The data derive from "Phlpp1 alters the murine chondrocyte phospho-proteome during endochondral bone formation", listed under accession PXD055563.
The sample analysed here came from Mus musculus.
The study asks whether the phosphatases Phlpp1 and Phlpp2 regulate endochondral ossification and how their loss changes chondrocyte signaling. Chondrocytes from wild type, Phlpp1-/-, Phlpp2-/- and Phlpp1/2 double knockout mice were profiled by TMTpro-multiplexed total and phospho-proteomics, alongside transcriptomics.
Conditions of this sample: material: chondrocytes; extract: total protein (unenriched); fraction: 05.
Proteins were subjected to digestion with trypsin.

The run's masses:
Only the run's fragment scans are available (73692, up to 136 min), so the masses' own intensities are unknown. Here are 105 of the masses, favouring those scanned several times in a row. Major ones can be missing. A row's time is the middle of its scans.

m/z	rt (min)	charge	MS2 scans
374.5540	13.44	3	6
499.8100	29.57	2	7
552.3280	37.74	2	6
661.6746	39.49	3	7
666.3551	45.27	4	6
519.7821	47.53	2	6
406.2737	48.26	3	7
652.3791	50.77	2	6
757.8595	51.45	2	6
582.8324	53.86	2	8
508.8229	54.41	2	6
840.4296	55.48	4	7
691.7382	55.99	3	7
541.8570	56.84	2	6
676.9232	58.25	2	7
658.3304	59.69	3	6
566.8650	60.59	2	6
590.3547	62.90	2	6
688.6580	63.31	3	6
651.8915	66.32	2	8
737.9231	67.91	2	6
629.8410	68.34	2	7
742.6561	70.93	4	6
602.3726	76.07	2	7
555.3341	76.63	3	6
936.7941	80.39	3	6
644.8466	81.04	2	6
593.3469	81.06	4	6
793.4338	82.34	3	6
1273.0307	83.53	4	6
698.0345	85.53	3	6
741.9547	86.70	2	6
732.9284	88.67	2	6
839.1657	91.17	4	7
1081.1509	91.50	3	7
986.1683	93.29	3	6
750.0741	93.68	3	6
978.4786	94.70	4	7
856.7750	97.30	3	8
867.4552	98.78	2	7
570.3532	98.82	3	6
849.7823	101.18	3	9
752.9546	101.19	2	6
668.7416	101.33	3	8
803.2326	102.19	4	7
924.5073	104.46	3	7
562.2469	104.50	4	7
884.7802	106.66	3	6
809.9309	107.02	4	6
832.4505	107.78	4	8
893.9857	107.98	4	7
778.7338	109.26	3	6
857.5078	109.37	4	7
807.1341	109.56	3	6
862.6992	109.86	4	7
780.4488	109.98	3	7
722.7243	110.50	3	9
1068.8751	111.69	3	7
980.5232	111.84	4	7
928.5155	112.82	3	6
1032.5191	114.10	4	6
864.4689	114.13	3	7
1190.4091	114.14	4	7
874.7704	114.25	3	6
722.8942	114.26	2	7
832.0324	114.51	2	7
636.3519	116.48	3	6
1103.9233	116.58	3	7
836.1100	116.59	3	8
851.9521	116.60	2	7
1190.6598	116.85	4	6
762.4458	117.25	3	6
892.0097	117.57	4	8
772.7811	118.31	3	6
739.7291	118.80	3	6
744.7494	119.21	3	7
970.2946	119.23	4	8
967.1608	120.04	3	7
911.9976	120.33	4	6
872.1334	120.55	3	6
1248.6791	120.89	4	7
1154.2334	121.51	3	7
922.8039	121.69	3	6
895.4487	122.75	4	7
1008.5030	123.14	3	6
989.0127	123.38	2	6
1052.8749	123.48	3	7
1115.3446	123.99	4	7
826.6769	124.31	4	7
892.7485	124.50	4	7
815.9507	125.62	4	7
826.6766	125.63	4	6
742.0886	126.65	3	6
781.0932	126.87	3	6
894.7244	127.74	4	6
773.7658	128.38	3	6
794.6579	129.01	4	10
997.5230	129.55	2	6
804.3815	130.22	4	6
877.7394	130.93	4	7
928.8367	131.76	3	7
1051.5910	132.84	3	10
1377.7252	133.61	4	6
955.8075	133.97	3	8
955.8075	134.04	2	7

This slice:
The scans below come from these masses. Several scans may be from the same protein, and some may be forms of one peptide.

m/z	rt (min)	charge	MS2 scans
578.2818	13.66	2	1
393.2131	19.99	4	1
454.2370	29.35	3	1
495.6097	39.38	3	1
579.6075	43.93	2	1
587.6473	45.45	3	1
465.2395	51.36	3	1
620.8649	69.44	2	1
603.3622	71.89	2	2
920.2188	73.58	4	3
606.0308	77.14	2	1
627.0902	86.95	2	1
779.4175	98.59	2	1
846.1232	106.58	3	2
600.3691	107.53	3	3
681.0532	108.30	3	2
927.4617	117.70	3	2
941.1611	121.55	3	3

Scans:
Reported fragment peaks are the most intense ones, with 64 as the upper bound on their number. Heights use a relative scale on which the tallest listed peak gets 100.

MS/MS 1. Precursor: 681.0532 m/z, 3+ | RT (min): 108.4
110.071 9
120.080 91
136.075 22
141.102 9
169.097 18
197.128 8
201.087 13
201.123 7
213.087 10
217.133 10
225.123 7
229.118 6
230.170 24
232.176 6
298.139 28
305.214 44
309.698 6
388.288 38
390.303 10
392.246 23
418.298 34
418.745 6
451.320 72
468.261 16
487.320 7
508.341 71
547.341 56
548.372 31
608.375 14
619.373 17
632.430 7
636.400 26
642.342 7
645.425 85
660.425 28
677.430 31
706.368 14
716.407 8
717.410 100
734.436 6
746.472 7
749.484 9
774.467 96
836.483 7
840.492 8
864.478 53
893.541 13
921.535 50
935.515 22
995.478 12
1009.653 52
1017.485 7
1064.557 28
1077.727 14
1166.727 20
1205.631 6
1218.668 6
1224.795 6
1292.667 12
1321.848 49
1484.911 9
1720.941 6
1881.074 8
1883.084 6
Peaks accounted for: 451.320 (y1+ +K[TMTpro]), 508.341 (y2+ +G), 636.400 (y3+ +Q), 749.484 (y4+ +L), 392.246 (b1+ +[TMTpro]-S), 717.410 (b4+ +LPD), 864.478 (b5+ +F), 935.515 (b6+ +A), 1064.557 (b7+ +E), 1292.667 (b9+ +LD), 619.373 (y3-NH3+), 487.320 (b2-H2O+), 836.483 (a5+), 120.080 (imm F), 305.214 (whole tag)
Putative peptide: [TMTpro]-SLPDFAELDLQGK[TMTpro], 0.99
Protein: MHC class II regulatory factor RFX1 (Rfx1, P48377)

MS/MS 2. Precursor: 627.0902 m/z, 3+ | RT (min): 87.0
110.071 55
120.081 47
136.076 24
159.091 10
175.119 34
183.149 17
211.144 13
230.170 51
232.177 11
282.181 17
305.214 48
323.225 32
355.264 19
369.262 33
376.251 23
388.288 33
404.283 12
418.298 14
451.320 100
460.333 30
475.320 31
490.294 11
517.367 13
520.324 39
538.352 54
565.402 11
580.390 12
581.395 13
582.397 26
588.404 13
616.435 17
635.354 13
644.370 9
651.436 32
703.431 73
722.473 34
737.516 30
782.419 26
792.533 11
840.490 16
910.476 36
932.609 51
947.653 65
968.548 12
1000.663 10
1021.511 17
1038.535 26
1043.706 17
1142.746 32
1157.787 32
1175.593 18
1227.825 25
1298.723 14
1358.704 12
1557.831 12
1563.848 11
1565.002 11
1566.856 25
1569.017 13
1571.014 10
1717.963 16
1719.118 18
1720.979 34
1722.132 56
Peaks accounted for: 451.320 (y1+ +K[TMTpro]), 538.352 (y2+ +S), 651.436 (y3+ +L), 722.473 (y4+ +A), 932.609 (y6+ +PL), 1142.746 (y8+ +PL), 737.516 (b1+ +[TMTpro]-K[TMTpro]), 369.262 (b1++), 947.653 (b3+ +PL), 1157.787 (b5+ +PL), 282.181 (int PLA), 305.214 (whole tag)
Putative peptide: [TMTpro]-K[TMTpro]PLPLALSK[TMTpro], 0.99
Protein: Exosome complex component 10 (Exosc10, P56960)

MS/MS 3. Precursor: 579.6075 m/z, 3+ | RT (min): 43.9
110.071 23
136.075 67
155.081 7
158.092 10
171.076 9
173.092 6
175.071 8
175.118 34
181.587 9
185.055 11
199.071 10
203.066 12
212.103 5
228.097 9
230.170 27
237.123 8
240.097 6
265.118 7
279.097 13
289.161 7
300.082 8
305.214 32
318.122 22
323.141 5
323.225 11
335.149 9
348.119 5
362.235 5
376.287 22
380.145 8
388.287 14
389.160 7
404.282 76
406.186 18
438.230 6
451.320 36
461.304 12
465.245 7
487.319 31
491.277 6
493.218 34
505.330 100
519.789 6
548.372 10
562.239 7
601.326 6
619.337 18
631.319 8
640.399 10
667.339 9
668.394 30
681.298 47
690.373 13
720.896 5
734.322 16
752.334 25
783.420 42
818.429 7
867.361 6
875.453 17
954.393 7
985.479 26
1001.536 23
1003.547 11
Peaks accounted for: 175.118 (y1+ +R), 335.149 (y2+ +C[Carbamidomethyl]), 406.186 (y3+ +A), 493.218 (y4+ +S), 681.298 (y6+ +TS), 752.334 (y7+ +A), 867.361 (y8+ +D), 954.393 (y9+ +S), 404.282 (b1+ +[TMTpro]-V), 505.330 (b2+ +T), 668.394 (b3+ +Y), 783.420 (b4+ +D), 985.479 (b6+ +SD), 158.092 (y1-NH3+), 318.122 (y2-NH3+), 389.160 (y3-NH3+), 562.239 (y5-H2O+), 734.322 (y7-H2O+), 487.319 (b2-H2O+), 376.287 (a1+), 640.399 (a3+), 155.081 (int AT-H2O), 173.092 (int AT), 175.071 (int SS), 185.055 (int DS-H2O), 203.066 (int DS), 237.123 (int TY-CO), 265.118 (int TY), 279.097 (int YD), 380.145 (int TYD), 136.075 (imm Y), 305.214 (whole tag)
Putative peptide: [TMTpro]-VTYDSDATSSAC[Carbamidomethyl]R, 0.99
Protein: Leptin receptor gene-related protein (Leprot, O89013)

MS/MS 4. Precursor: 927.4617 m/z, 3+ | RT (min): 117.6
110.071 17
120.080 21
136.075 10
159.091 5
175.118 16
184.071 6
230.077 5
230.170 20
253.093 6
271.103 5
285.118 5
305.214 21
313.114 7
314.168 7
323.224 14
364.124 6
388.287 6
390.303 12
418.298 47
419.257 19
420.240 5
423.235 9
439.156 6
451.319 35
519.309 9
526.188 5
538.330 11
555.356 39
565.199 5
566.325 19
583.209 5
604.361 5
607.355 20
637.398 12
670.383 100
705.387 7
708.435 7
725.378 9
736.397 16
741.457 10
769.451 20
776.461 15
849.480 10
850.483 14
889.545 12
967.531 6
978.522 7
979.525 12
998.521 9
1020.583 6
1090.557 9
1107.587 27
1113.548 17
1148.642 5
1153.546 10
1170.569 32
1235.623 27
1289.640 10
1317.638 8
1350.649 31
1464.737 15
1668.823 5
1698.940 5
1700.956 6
Peaks accounted for: 175.118 (y1+ +R), 423.235 (y3+ +FT), 607.355 (y5+ +AL), 736.397 (y6+ +E), 849.480 (y7+ +L), 978.522 (y8+ +E), 1235.623 (y10+ +EQ), 1350.649 (y11+ +D), 418.298 (b1+ +[TMTpro]-L), 555.356 (b2+ +H), 670.383 (b3+ +D), 769.451 (b4+ +V), 998.521 (b6+ +NN[Deamidated]), 1113.548 (b7+ +D), 1170.569 (b8+ +G), 1317.638 (b9+ +F), 1153.546 (b8-NH3+), 390.303 (a1+), 741.457 (a4+), 1289.640 (a9+), 230.077 (int NN[Deamidated]), 253.093 (int HD), 314.168 (int LEA), 110.071 (imm H), 120.080 (imm F), 305.214 (whole tag)
Putative peptide: [TMTpro]-LHDVNN[Deamidated]DGFLDEQELEALFTR, 0.70 or [TMTpro]-LHDVN[Deamidated]NDGFLDEQELEALFTR, 0.25
The site of the modification is ambiguous.
Protein: Nucleobindin-2 (Nucb2, P81117)

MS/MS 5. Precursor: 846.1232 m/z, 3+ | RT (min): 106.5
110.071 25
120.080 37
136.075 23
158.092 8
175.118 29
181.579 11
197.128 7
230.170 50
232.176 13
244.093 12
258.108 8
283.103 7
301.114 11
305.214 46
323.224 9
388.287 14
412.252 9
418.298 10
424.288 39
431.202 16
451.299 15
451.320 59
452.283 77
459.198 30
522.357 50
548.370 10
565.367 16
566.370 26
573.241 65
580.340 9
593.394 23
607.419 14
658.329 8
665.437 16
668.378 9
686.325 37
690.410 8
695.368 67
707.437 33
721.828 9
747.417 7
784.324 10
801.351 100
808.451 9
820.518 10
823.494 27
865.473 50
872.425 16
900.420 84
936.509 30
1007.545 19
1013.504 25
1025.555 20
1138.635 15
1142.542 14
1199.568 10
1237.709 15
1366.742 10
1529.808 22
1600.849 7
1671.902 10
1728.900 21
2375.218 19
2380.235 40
Peaks accounted for: 175.118 (y1+ +R), 607.419 (y2+ +K[TMTpro]), 823.494 (y4+ +SE), 412.252 (y4++), 1025.555 (y6+ +SD), 1138.635 (y7+ +L), 1237.709 (y8+ +V), 1366.742 (y9+ +E), 1529.808 (y10+ +Y), 1600.849 (y11+ +A), 1728.900 (y13+ +GA), 452.283 (b1+ +[TMTpro]-F), 580.340 (b2+ +Q), 695.368 (b3+ +D), 808.451 (b4+ +L), 865.473 (b5+ +G), 936.509 (b6+ +A), 1007.545 (b7+ +A), 158.092 (y1-NH3+), 424.288 (a1+), 120.080 (imm F), 136.075 (imm Y), 305.214 (whole tag)
Putative peptide: [TMTpro]-FQDLGAAYEVLSDSEK[TMTpro]R, 0.99
Protein: DnaJ homolog subfamily B member 11 (Dnajb11, Q99KV1)

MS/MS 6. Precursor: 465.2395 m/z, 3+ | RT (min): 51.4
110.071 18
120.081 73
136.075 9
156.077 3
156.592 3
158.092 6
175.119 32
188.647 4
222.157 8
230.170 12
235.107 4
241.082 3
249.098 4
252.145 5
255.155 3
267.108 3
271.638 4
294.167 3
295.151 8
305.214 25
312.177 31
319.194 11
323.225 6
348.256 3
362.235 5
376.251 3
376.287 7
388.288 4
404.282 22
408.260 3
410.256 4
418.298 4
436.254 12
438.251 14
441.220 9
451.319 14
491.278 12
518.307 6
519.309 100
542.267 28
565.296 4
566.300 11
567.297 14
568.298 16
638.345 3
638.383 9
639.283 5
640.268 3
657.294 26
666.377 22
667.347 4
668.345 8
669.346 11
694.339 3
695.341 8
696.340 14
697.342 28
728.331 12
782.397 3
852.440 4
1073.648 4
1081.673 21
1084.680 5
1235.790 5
Peaks accounted for: 175.119 (y1+ +R), 312.177 (y2+ +H), 156.592 (y2++), 441.220 (y3+ +E), 542.267 (y4+ +T), 271.638 (y4++), 657.294 (y5+ +D), 728.331 (y6+ +A), 404.282 (b1+ +[TMTpro]-V), 519.309 (b2+ +D), 666.377 (b3+ +F), 852.440 (b5+ +AD), 158.092 (y1-NH3+), 294.167 (y2-H2O+), 295.151 (y2-NH3+), 639.283 (y5-H2O+), 640.268 (y5-NH3+), 376.287 (a1+), 638.383 (a3+), 249.098 (int EH-H2O), 267.108 (int EH), 110.071 (imm H), 120.081 (imm F), 305.214 (whole tag)
Putative peptide: [TMTpro]-VDFADTEHR, 0.99
Protein: RNA-binding protein 15 (Rbm15, Q0VBL3)

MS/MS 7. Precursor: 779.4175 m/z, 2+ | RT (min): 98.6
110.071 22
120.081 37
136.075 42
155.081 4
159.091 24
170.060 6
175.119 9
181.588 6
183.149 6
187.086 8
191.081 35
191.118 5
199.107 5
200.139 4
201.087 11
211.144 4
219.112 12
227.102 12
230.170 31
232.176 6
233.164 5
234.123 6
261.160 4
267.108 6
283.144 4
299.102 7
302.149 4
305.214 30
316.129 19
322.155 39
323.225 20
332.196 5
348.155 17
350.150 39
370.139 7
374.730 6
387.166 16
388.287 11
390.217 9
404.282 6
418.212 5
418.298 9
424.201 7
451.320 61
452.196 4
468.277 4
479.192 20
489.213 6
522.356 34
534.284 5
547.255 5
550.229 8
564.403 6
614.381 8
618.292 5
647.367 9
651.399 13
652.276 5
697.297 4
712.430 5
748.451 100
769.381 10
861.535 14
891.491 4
Peaks accounted for: 451.320 (y1+ +K[TMTpro]), 522.356 (y2+ +A), 651.399 (y3+ +E), 748.451 (y4+ +P), 861.535 (y5+ +L), 350.150 (b2+ +YW), 479.192 (b3+ +E), 550.229 (b4+ +A), 697.297 (b5+ +F), 322.155 (a2+), 183.149 (int LP-CO), 191.118 (int AF-CO), 199.107 (int PE-CO), 201.087 (int EA), 211.144 (int LP), 219.112 (int AF), 227.102 (int PE), 233.164 (int FL-CO), 261.160 (int FL), 316.129 (int WE), 332.196 (int AFL), 348.155 (int EAF), 387.166 (int WEA), 120.081 (imm F), 136.075 (imm Y), 159.091 (imm W), 305.214 (whole tag)
Putative peptide: YWEAFLPEAK[TMTpro], 0.99
Protein: Sorting nexin-1 (Snx1, Q9WV80) (or a close relative)

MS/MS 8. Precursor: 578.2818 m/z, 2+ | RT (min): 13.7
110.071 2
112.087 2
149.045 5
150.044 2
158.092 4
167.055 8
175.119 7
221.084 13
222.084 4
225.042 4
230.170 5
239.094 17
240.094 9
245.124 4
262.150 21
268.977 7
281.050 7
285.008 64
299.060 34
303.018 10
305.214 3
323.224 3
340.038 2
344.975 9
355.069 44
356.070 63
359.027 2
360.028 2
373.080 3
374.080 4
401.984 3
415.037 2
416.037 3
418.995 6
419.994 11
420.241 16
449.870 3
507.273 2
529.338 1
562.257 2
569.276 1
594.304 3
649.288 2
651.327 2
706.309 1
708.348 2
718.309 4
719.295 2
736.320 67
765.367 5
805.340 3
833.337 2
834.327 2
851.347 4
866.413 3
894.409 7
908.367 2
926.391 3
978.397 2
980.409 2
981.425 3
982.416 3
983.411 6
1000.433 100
Peaks accounted for: 175.119 (y1+ +R), 262.150 (y2+ +S), 562.257 (y6+), 649.288 (y7+ +S), 736.320 (y8+ +S), 420.241 (b1+ +[TMTpro]-N[Deamidated]), 507.273 (b2+ +S), 594.304 (b3+ +S), 651.327 (b4+ +G), 708.348 (b5+ +G), 765.367 (b6+ +G), 894.409 (b7+ +E), 158.092 (y1-NH3+), 245.124 (y2-NH3+), 718.309 (y8-H2O+), 719.295 (y8-NH3+), 866.413 (a7+), 569.276 (precursor-H2O++), 112.087 (imm R-NH3), 305.214 (whole tag)
Putative peptide: [TMTpro]-N[Deamidated]SSGGGESR, 0.99
Protein: RNA-binding protein 15 (Rbm15, Q0VBL3)

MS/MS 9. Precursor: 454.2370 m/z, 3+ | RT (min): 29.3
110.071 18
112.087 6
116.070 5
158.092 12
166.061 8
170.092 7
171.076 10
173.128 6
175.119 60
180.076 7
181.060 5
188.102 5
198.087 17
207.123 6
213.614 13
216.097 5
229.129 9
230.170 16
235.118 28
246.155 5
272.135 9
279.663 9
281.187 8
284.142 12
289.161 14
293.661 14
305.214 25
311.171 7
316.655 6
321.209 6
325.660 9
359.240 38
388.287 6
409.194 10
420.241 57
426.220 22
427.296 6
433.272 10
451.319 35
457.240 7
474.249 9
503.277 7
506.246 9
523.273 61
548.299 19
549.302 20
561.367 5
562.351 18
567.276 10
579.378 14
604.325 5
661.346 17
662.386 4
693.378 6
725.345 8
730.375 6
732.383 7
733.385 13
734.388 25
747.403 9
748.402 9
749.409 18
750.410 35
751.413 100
Peaks accounted for: 175.119 (y1+ +R), 289.161 (y2+ +N), 426.220 (y3+ +H), 213.614 (y3++), 523.273 (y4+ +P), 693.378 (y6+ +GL), 420.241 (b1+ +[TMTpro]-D), 567.276 (b2+ +M[Oxidation]), 725.345 (b4+ +TG), 158.092 (y1-NH3+), 272.135 (y2-NH3+), 409.194 (y3-NH3+), 506.246 (y4-NH3+), 503.277 (b2-CH4SO+), 604.325 (b3-CH4SO+), 661.346 (b4-CH4SO+), 110.071 (imm H), 112.087 (imm R-NH3), 305.214 (whole tag)
Putative peptide: [TMTpro]-DM[Oxidation]TGLPHNR, 0.99
Protein: Arf-GAP domain and FG repeat-containing protein 1 (Agfg1, Q8K2K6)

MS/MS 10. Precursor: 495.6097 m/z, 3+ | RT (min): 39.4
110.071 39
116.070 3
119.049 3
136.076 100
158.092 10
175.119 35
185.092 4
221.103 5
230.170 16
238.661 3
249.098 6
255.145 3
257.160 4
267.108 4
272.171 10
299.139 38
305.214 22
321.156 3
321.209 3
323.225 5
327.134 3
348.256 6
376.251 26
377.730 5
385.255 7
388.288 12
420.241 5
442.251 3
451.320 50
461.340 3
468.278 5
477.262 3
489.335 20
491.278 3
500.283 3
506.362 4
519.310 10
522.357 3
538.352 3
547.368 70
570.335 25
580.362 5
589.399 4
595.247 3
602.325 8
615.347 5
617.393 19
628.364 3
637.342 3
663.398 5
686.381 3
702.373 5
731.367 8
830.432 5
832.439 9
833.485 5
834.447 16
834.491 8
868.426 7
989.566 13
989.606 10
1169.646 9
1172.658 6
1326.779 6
Peaks accounted for: 175.119 (y1+ +R), 602.325 (y5+), 731.367 (y6+ +E), 868.426 (y7+ +H), 376.251 (b1+ +[TMTpro]-A), 489.335 (b2+ +I), 617.393 (b3+ +Q), 377.730 (b4++ +H), 442.251 (b5++ +E), 158.092 (y1-NH3+), 257.160 (y2-NH3+), 348.256 (a1+), 461.340 (a2+), 589.399 (a3+), 110.071 (imm H), 305.214 (whole tag)
Putative peptide: [TMTpro]-AIQHENVDVR, 0.99
Protein: Serine/threonine-protein kinase ATR (Atr, Q9JKK8)

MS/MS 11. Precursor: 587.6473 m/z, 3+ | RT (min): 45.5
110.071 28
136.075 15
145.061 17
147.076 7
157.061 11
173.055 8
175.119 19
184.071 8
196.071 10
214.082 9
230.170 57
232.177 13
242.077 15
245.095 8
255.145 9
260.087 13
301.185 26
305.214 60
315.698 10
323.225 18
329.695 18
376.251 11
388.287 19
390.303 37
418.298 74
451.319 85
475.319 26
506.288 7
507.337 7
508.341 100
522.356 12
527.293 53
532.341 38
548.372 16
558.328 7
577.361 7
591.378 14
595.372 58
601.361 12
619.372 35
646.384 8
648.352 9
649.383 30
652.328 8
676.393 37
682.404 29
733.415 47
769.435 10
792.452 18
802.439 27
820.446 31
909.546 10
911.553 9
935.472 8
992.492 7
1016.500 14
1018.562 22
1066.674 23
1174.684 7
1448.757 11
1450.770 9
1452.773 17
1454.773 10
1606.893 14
Peaks accounted for: 451.319 (y1+ +K[TMTpro]), 508.341 (y2+ +G), 595.372 (y3+ +S), 682.404 (y4+ +S), 769.435 (y5+ +S), 418.298 (b1+ +[TMTpro]-L), 475.319 (b2+ +G), 532.341 (b3+ +G), 619.372 (b4+ +S), 676.393 (b5+ +G), 733.415 (b6+ +G), 820.446 (b7+ +S), 935.472 (b8+ +N[Deamidated]), 992.492 (b9+ +G), 577.361 (y3-H2O+), 601.361 (b4-H2O+), 802.439 (b7-H2O+), 390.303 (a1+), 591.378 (a4+), 792.452 (a7+), 145.061 (int GS), 173.055 (int N[Deamidated]G), 242.077 (int GSN[Deamidated]-H2O), 260.087 (int GSN[Deamidated]), 305.214 (whole tag)
Putative peptide: [TMTpro]-LGGSGGSN[Deamidated]GSSSGK[TMTpro], 0.99
Protein: RNA-binding protein 15 (Rbm15, Q0VBL3)

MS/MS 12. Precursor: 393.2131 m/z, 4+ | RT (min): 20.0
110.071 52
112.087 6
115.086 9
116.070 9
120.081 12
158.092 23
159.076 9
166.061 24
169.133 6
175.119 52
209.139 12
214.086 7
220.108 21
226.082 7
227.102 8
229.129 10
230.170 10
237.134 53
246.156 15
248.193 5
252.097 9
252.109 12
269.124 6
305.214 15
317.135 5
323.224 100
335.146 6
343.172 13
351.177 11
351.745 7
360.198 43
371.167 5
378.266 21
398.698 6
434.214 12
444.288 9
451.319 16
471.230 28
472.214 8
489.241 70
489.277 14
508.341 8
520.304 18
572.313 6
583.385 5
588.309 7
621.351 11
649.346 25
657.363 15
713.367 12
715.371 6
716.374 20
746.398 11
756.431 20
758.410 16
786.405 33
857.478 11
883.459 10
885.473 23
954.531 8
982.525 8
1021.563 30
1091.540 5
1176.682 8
Peaks accounted for: 175.119 (y1+ +R), 246.156 (y2+ +A), 360.198 (y3+ +N), 489.241 (y4+ +E), 588.309 (y5+ +V), 756.431 (b4+), 885.473 (b5+ +E), 982.525 (b6+ +P), 158.092 (y1-NH3+), 229.129 (y2-NH3+), 343.172 (y3-NH3+), 471.230 (y4-H2O+), 472.214 (y4-NH3+), 398.698 (y7-H2O++), 857.478 (a5+), 954.531 (a6+), 110.071 (imm H), 112.087 (imm R-NH3), 305.214 (whole tag)
Putative peptide: [TMTpro]-VHNTEPVENAR, 0.99
Protein: Nucleobindin-2 (Nucb2, P81117)

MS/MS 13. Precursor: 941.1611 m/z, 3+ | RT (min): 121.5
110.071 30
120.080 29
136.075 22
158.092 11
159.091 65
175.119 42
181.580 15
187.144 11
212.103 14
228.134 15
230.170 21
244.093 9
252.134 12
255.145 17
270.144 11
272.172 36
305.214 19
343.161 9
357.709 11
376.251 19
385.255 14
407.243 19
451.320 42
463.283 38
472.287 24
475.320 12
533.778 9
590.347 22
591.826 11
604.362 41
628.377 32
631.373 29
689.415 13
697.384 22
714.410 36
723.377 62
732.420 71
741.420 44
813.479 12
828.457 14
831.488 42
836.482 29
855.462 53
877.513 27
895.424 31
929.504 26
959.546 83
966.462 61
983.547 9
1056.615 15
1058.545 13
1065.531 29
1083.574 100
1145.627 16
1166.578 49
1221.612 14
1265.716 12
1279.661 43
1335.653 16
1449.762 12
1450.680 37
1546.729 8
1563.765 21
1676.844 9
Peaks accounted for: 175.119 (y1+ +R), 272.172 (y2+ +P), 385.255 (y3+ +L), 472.287 (y4+ +S), 628.377 (y6+ +GV), 828.457 (y8+ +AE), 929.504 (y9+ +T), 1058.545 (y10+ +E), 1221.612 (y11+ +Y), 1335.653 (y12+ +N), 1450.680 (y13+ +D), 1563.765 (y14+ +L), 1676.844 (y15+ +L), 376.251 (b1+ +[TMTpro]-A), 463.283 (b2+ +S), 631.373 (b4+ +PA), 732.420 (b5+ +T), 831.488 (b6+ +V), 959.546 (b7+ +Q), 1145.627 (b8+ +W), 158.092 (y1-NH3+), 255.145 (y2-NH3+), 228.134 (y4-NH3++), 1546.729 (y14-NH3+), 714.410 (b5-H2O+), 813.479 (b6-H2O+), 252.134 (int PAT-H2O), 270.144 (int PAT), 343.161 (int LDN), 136.075 (imm Y), 159.091 (imm W), 305.214 (whole tag)
Putative peptide: [TMTpro]-ASPATVQWLLDNYETAEGVSLPR, 0.99
Protein: MHC class II regulatory factor RFX1 (Rfx1, P48377)

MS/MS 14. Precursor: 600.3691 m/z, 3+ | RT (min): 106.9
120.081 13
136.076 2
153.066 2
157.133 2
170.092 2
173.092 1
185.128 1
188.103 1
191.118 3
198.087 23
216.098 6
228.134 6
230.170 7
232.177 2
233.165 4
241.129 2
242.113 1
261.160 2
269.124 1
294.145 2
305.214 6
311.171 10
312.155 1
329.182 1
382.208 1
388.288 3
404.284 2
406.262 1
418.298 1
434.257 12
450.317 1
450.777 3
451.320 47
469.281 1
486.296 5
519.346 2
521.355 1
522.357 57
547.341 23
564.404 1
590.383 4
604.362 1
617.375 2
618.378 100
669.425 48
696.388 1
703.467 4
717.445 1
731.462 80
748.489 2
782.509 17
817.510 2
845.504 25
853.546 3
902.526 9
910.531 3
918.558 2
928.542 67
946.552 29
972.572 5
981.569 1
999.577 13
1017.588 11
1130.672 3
Peaks accounted for: 451.320 (y1+ +K[TMTpro]), 522.357 (y2+ +A), 669.425 (y3+ +F), 782.509 (y4+ +L), 853.546 (y5+ +A), 434.257 (b1+ +[TMTpro]-E), 547.341 (b2+ +L), 618.378 (b3+ +A), 731.462 (b4+ +L), 845.504 (b5+ +N), 946.552 (b6+ +T), 1017.588 (b7+ +A), 1130.672 (b8+ +L), 928.542 (b6-H2O+), 999.577 (b7-H2O+), 406.262 (a1+), 519.346 (a2+), 590.383 (a3+), 703.467 (a4+), 817.510 (a5+), 918.558 (a6+), 157.133 (int LA-CO), 173.092 (int TA), 185.128 (int LA), 188.103 (int NT-CO), 198.087 (int NT-H2O), 216.098 (int NT), 228.134 (int LN), 233.165 (int LF-CO), 261.160 (int LF), 311.171 (int LNT-H2O), 329.182 (int LNT), 120.081 (imm F), 305.214 (whole tag)
Putative peptide: [TMTpro]-ELALNTALFAK[TMTpro], 0.99
Protein: Sorting nexin-1 (Snx1, Q9WV80)

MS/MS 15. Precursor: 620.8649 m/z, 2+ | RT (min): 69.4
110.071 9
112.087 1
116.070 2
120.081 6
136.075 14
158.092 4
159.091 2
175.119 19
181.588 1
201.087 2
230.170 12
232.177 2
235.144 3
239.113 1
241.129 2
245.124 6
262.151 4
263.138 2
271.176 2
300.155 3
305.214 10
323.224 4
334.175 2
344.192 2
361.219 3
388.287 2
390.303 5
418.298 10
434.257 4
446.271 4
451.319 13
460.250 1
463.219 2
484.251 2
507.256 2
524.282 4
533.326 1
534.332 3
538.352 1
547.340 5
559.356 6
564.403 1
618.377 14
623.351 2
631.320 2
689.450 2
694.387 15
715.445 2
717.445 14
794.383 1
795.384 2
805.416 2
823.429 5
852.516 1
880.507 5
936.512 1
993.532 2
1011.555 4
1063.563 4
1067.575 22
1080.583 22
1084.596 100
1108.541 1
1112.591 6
Peaks accounted for: 175.119 (y1+ +R), 262.151 (y2+ +S), 361.219 (y3+ +V), 524.282 (y4+ +Y), 623.351 (y5+ +V), 694.387 (y6+ +A), 823.429 (y7+ +E), 418.298 (b1+ +[TMTpro]-I), 547.340 (b2+ +E), 618.377 (b3+ +A), 717.445 (b4+ +V), 880.507 (b5+ +Y), 158.092 (y1-NH3+), 245.124 (y2-NH3+), 344.192 (y3-NH3+), 507.256 (y4-NH3+), 805.416 (y7-H2O+), 390.303 (a1+), 689.450 (a4+), 852.516 (a5+), 300.155 (int EAV), 334.175 (int AVY), 463.219 (int EAVY), 112.087 (imm R-NH3), 136.075 (imm Y), 305.214 (whole tag)
Putative peptide: [TMTpro]-IEAVYVSR, 0.99
Protein: RNA-binding protein 15 (Rbm15, Q0VBL3)

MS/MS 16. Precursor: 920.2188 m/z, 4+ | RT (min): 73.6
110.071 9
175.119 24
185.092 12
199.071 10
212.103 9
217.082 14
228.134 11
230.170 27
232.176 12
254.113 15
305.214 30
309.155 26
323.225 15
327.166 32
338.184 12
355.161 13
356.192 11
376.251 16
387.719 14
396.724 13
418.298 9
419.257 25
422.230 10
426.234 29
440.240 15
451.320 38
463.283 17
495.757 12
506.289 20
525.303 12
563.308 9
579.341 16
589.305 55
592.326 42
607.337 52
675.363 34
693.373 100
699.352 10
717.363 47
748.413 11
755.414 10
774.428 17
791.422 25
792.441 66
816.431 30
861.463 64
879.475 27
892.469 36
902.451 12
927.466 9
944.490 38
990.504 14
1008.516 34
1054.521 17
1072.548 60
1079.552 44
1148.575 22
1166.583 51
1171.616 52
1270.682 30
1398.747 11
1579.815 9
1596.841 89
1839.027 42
Peaks accounted for: 175.119 (y1+ +R), 589.305 (y5+), 717.363 (y6+ +Q), 816.431 (y7+ +V), 944.490 (y8+ +Q), 1072.548 (y9+ +Q), 1171.616 (y10+ +V), 1270.682 (y11+ +V), 1398.747 (y12+ +Q), 1596.841 (y14+ +PT), 376.251 (b1+ +[TMTpro]-A), 463.283 (b2+ +S), 592.326 (b3+ +E), 693.373 (b4+ +T), 792.441 (b5+ +V), 879.475 (b6+ +S), 1008.516 (b7+ +E), 1079.552 (b8+ +A), 1166.583 (b9+ +S), 699.352 (y6-H2O+), 927.466 (y8-NH3+), 1579.815 (y14-NH3+), 675.363 (b4-H2O+), 774.428 (b5-H2O+), 861.463 (b6-H2O+), 990.504 (b7-H2O+), 1148.575 (b9-H2O+), 185.092 (int SP), 199.071 (int SE-H2O), 217.082 (int SE), 228.134 (int QV), 309.155 (int PTQ-H2O), 327.166 (int PTQ), 356.192 (int VQQ), 426.234 (int VPTQ), 525.303 (int PTQVV), 305.214 (whole tag)
Putative peptide: [TMTpro]-ASETVSEASPSSTASQTGVPTQVVQQVQGTQQR, 0.99
Protein: MHC class II regulatory factor RFX1 (Rfx1, P48377)

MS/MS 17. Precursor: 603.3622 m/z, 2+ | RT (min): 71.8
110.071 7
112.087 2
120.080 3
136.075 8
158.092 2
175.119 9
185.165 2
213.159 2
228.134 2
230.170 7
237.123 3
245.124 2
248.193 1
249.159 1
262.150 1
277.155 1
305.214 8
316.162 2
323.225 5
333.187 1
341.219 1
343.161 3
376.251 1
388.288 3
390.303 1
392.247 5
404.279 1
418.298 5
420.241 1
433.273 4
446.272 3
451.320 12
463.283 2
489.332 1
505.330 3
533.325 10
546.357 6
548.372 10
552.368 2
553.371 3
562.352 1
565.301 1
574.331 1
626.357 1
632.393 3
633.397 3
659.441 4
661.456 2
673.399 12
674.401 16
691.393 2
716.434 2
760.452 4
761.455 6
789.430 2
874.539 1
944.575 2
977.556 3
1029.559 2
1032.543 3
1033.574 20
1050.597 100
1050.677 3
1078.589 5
Peaks accounted for: 175.119 (y1+ +R), 262.150 (y2+ +S), 333.187 (y3+ +A), 446.272 (y4+ +L), 574.331 (y5+ +Q), 673.399 (y6+ +V), 418.298 (b1+ +[TMTpro]-L), 533.325 (b2+ +D), 632.393 (b3+ +V), 760.452 (b4+ +Q), 944.575 (b6+ +LA), 158.092 (y1-NH3+), 245.124 (y2-NH3+), 316.162 (y3-NH3+), 390.303 (a1+), 505.330 (a2+), 112.087 (imm R-NH3), 305.214 (whole tag)
Putative peptide: [TMTpro]-LDVQLASR, 0.99
Protein: COMM domain-containing protein 2 (Commd2, Q8BXC6)

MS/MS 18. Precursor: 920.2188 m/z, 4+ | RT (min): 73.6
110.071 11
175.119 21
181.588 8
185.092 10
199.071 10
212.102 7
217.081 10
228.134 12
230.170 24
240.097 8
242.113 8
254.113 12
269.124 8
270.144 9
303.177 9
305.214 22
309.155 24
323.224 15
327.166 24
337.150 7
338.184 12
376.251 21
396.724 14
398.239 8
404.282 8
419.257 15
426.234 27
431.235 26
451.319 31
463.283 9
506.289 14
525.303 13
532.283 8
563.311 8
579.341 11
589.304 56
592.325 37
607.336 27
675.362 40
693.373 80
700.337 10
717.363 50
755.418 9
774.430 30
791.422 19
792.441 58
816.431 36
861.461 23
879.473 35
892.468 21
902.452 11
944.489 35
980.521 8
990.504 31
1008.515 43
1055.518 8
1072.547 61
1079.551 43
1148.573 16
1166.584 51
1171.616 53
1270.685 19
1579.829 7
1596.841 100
Same precursor as scan 16 and at about the same time. Recurring here: scan 16's y5+, y6+, y7+, y8+, y9+, y10+, y11+ and y14+.
Peaks accounted for: 175.119 (y1+ +R), 303.177 (y2+ +Q), 431.235 (y3+ +Q), 532.283 (y4+ +T), 589.304 (y5+ +G), 717.363 (y6+ +Q), 816.431 (y7+ +V), 944.489 (y8+ +Q), 1072.547 (y9+ +Q), 1171.616 (y10+ +V), 1270.685 (y11+ +V), 1596.841 (y14+ +PTQ), 376.251 (b1+ +[TMTpro]-A), 463.283 (b2+ +S), 592.325 (b3+ +E), 693.373 (b4+ +T), 792.441 (b5+ +V), 879.473 (b6+ +S), 1008.515 (b7+ +E), 1079.551 (b8+ +A), 1166.584 (b9+ +S), 700.337 (y6-NH3+), 1055.518 (y9-NH3+), 1579.829 (y14-NH3+), 675.362 (b4-H2O+), 774.430 (b5-H2O+), 861.461 (b6-H2O+), 990.504 (b7-H2O+), 1148.573 (b9-H2O+), 980.521 (a7+), 185.092 (int SP), 199.071 (int SE-H2O), 217.081 (int SE), 228.134 (int QV), 309.155 (int PTQ-H2O), 327.166 (int PTQ), 426.234 (int VPTQ), 525.303 (int PTQVV), 305.214 (whole tag)
Putative peptide: [TMTpro]-ASETVSEASPSSTASQTGVPTQVVQQVQGTQQR, 0.99
Protein: MHC class II regulatory factor RFX1 (Rfx1, P48377)

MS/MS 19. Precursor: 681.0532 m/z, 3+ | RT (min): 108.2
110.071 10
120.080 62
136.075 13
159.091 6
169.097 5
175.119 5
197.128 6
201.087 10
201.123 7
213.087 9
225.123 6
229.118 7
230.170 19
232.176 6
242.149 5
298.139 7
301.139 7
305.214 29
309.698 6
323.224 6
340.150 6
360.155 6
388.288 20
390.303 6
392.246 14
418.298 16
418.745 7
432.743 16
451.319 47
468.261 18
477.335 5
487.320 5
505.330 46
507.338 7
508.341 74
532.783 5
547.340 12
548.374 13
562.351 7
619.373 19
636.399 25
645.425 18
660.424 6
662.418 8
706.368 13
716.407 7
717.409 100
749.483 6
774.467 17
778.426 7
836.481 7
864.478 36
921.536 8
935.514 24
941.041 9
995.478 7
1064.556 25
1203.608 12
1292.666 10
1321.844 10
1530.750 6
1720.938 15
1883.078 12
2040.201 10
The same precursor as scan 1 and at about the same time. Shared peaks include that scan's b5+, b6+, b7+, b9+, y1+, y2+, y3+ and y4+.
Peaks accounted for: 451.319 (y1+ +K[TMTpro]), 508.341 (y2+ +G), 636.399 (y3+ +Q), 749.483 (y4+ +L), 392.246 (b1+ +[TMTpro]-S), 505.330 (b2+ +L), 717.409 (b4+ +PD), 864.478 (b5+ +F), 935.514 (b6+ +A), 1064.556 (b7+ +E), 1292.666 (b9+ +LD), 619.373 (y3-NH3+), 487.320 (b2-H2O+), 477.335 (a2+), 836.481 (a5+), 201.087 (int AE), 201.123 (int LD-CO), 213.087 (int PD), 229.118 (int LD), 242.149 (int LQ), 360.155 (int PDF), 120.080 (imm F), 305.214 (whole tag)
Putative peptide: [TMTpro]-SLPDFAELDLQGK[TMTpro], 0.99
Protein: MHC class II regulatory factor RFX1 (Rfx1, P48377)

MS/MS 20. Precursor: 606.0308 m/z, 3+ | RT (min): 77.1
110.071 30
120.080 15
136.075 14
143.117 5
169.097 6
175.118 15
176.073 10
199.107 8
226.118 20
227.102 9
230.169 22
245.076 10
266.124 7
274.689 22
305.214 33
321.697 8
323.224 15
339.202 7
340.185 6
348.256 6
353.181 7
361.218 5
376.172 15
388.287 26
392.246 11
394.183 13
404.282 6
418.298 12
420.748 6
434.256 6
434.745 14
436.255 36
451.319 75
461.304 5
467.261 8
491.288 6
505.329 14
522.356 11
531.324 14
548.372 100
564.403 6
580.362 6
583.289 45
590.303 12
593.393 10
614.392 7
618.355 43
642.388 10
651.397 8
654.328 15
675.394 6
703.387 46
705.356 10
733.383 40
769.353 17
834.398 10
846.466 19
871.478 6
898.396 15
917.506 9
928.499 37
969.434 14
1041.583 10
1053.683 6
Peaks accounted for: 451.319 (y1+ +K[TMTpro]), 548.372 (y2+ +P), 274.689 (y2++), 266.124 (b2+ +HQ), 394.183 (b3+ +Q), 590.303 (b5+ +PV), 703.387 (b6+ +L), 871.478 (b8+ +PA), 928.499 (b9+ +G), 1041.583 (b10+ +L), 376.172 (b3-H2O+), 675.394 (a6+), 226.118 (int PAG), 339.202 (int LPAG), 467.261 (int PAGLQ), 110.071 (imm H), 305.214 (whole tag)
Putative peptide: HQQPVLPAGLQVPK[TMTpro], 0.99
Protein: Exosome complex component 10 (Exosc10, P56960)

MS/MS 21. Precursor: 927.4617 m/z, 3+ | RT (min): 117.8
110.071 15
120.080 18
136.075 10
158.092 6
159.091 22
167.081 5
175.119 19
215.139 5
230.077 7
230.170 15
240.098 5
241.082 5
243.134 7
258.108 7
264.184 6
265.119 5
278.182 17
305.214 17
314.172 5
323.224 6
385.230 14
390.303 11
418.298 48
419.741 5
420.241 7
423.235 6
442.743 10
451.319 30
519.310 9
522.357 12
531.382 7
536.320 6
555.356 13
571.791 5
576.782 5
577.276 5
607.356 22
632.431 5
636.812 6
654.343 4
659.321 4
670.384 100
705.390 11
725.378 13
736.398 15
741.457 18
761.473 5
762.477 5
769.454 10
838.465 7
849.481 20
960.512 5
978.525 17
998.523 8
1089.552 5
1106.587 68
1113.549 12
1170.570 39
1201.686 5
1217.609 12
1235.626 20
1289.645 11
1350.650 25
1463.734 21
Peaks accounted for: 175.119 (y1+ +R), 423.235 (y3+ +FT), 536.320 (y4+ +L), 607.356 (y5+ +A), 736.398 (y6+ +E), 849.481 (y7+ +L), 978.525 (y8+ +E), 1106.587 (y9+ +Q), 1235.626 (y10+ +E), 1350.650 (y11+ +D), 1463.734 (y12+ +L), 418.298 (b1+ +[TMTpro]-L), 555.356 (b2+ +H), 278.182 (b2++), 670.384 (b3+ +D), 769.454 (b4+ +V), 385.230 (b4++), 442.743 (b5++ +N[Deamidated]), 998.523 (b6+ +N), 1113.549 (b7+ +D), 1170.570 (b8+ +G), 659.321 (b9++ +F), 158.092 (y1-NH3+), 960.512 (y8-H2O+), 1089.552 (y9-NH3+), 1217.609 (y10-H2O+), 576.782 (b8-H2O++), 577.276 (b8-NH3++), 390.303 (a1+), 741.457 (a4+), 215.139 (int EL-CO), 230.077 (int N[Deamidated]N), 240.098 (int EQ-H2O), 243.134 (int EL), 258.108 (int EQ), 314.172 (int LEA), 110.071 (imm H), 120.080 (imm F), 305.214 (whole tag)
Putative peptide: [TMTpro]-LHDVN[Deamidated]NDGFLDEQELEALFTR, 0.80 or [TMTpro]-LHDVNN[Deamidated]DGFLDEQELEALFTR, 0.20
The site of the modification is ambiguous.
Protein: Nucleobindin-2 (Nucb2, P81117)

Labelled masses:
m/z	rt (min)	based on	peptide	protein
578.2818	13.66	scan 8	[TMTpro]-N[Deamidated]SSGGGESR	Rbm15
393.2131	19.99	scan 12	[TMTpro]-VHNTEPVENAR	Nucb2
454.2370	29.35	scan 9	[TMTpro]-DM[Oxidation]TGLPHNR	Agfg1
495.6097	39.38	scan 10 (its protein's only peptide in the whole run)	[TMTpro]-AIQHENVDVR	Atr (rests on one peptide)
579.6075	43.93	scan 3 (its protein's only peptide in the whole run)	[TMTpro]-VTYDSDATSSAC[Carbamidomethyl]R	Leprot (rests on one peptide)
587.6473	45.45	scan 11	[TMTpro]-LGGSGGSN[Deamidated]GSSSGK[TMTpro]	Rbm15
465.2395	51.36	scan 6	[TMTpro]-VDFADTEHR	Rbm15
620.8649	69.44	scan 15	[TMTpro]-IEAVYVSR	Rbm15
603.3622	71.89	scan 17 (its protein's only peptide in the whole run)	[TMTpro]-LDVQLASR	Commd2 (rests on one peptide)
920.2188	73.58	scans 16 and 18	[TMTpro]-ASETVSEASPSSTASQTGVPTQVVQQVQGTQQR	Rfx1
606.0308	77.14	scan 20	HQQPVLPAGLQVPK[TMTpro]	Exosc10
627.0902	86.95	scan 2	[TMTpro]-K[TMTpro]PLPLALSK[TMTpro]	Exosc10
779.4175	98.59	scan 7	YWEAFLPEAK[TMTpro]	Snx1 (or a close relative)
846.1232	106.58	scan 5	[TMTpro]-FQDLGAAYEVLSDSEK[TMTpro]R	Dnajb11
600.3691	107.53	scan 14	[TMTpro]-ELALNTALFAK[TMTpro]	Snx1
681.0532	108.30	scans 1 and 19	[TMTpro]-SLPDFAELDLQGK[TMTpro]	Rfx1
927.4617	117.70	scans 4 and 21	[TMTpro]-LHDVN[Deamidated]NDGFLDEQELEALFTR (site uncertain)	Nucb2
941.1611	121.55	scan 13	[TMTpro]-ASPATVQWLLDNYETAEGVSLPR	Rfx1

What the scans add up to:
- Scans 1, 13, 16, 18 and 19: 3 peptides of MHC class II regulatory factor RFX1 (Rfx1, P48377). These scans cover residues 105-137, 419-441 and 566-578 of its 963 residues.
- Scans 2 and 20: 2 peptides of Exosome complex component 10 (Exosc10, P56960). These scans cover residues 137-150 and 210-218 of its 887 residues.
- Scans 4, 12 and 21: 2 peptides of Nucleobindin-2 (Nucb2, P81117). These scans cover residues 34-44 and 252-272 of its 420 residues.
- Scans 6, 8, 11 and 15: 4 peptides of RNA-binding protein 15 (Rbm15, Q0VBL3). These scans cover residues 74-87, 132-140, 246-253 and 523-531 of its 962 residues.
- Scans 7 and 14: 2 peptides of Sorting nexin-1 (Snx1, Q9WV80). These scans cover residues 339-349 and 510-519 of its 522 residues. 1 of the peptides could also come from a close relative.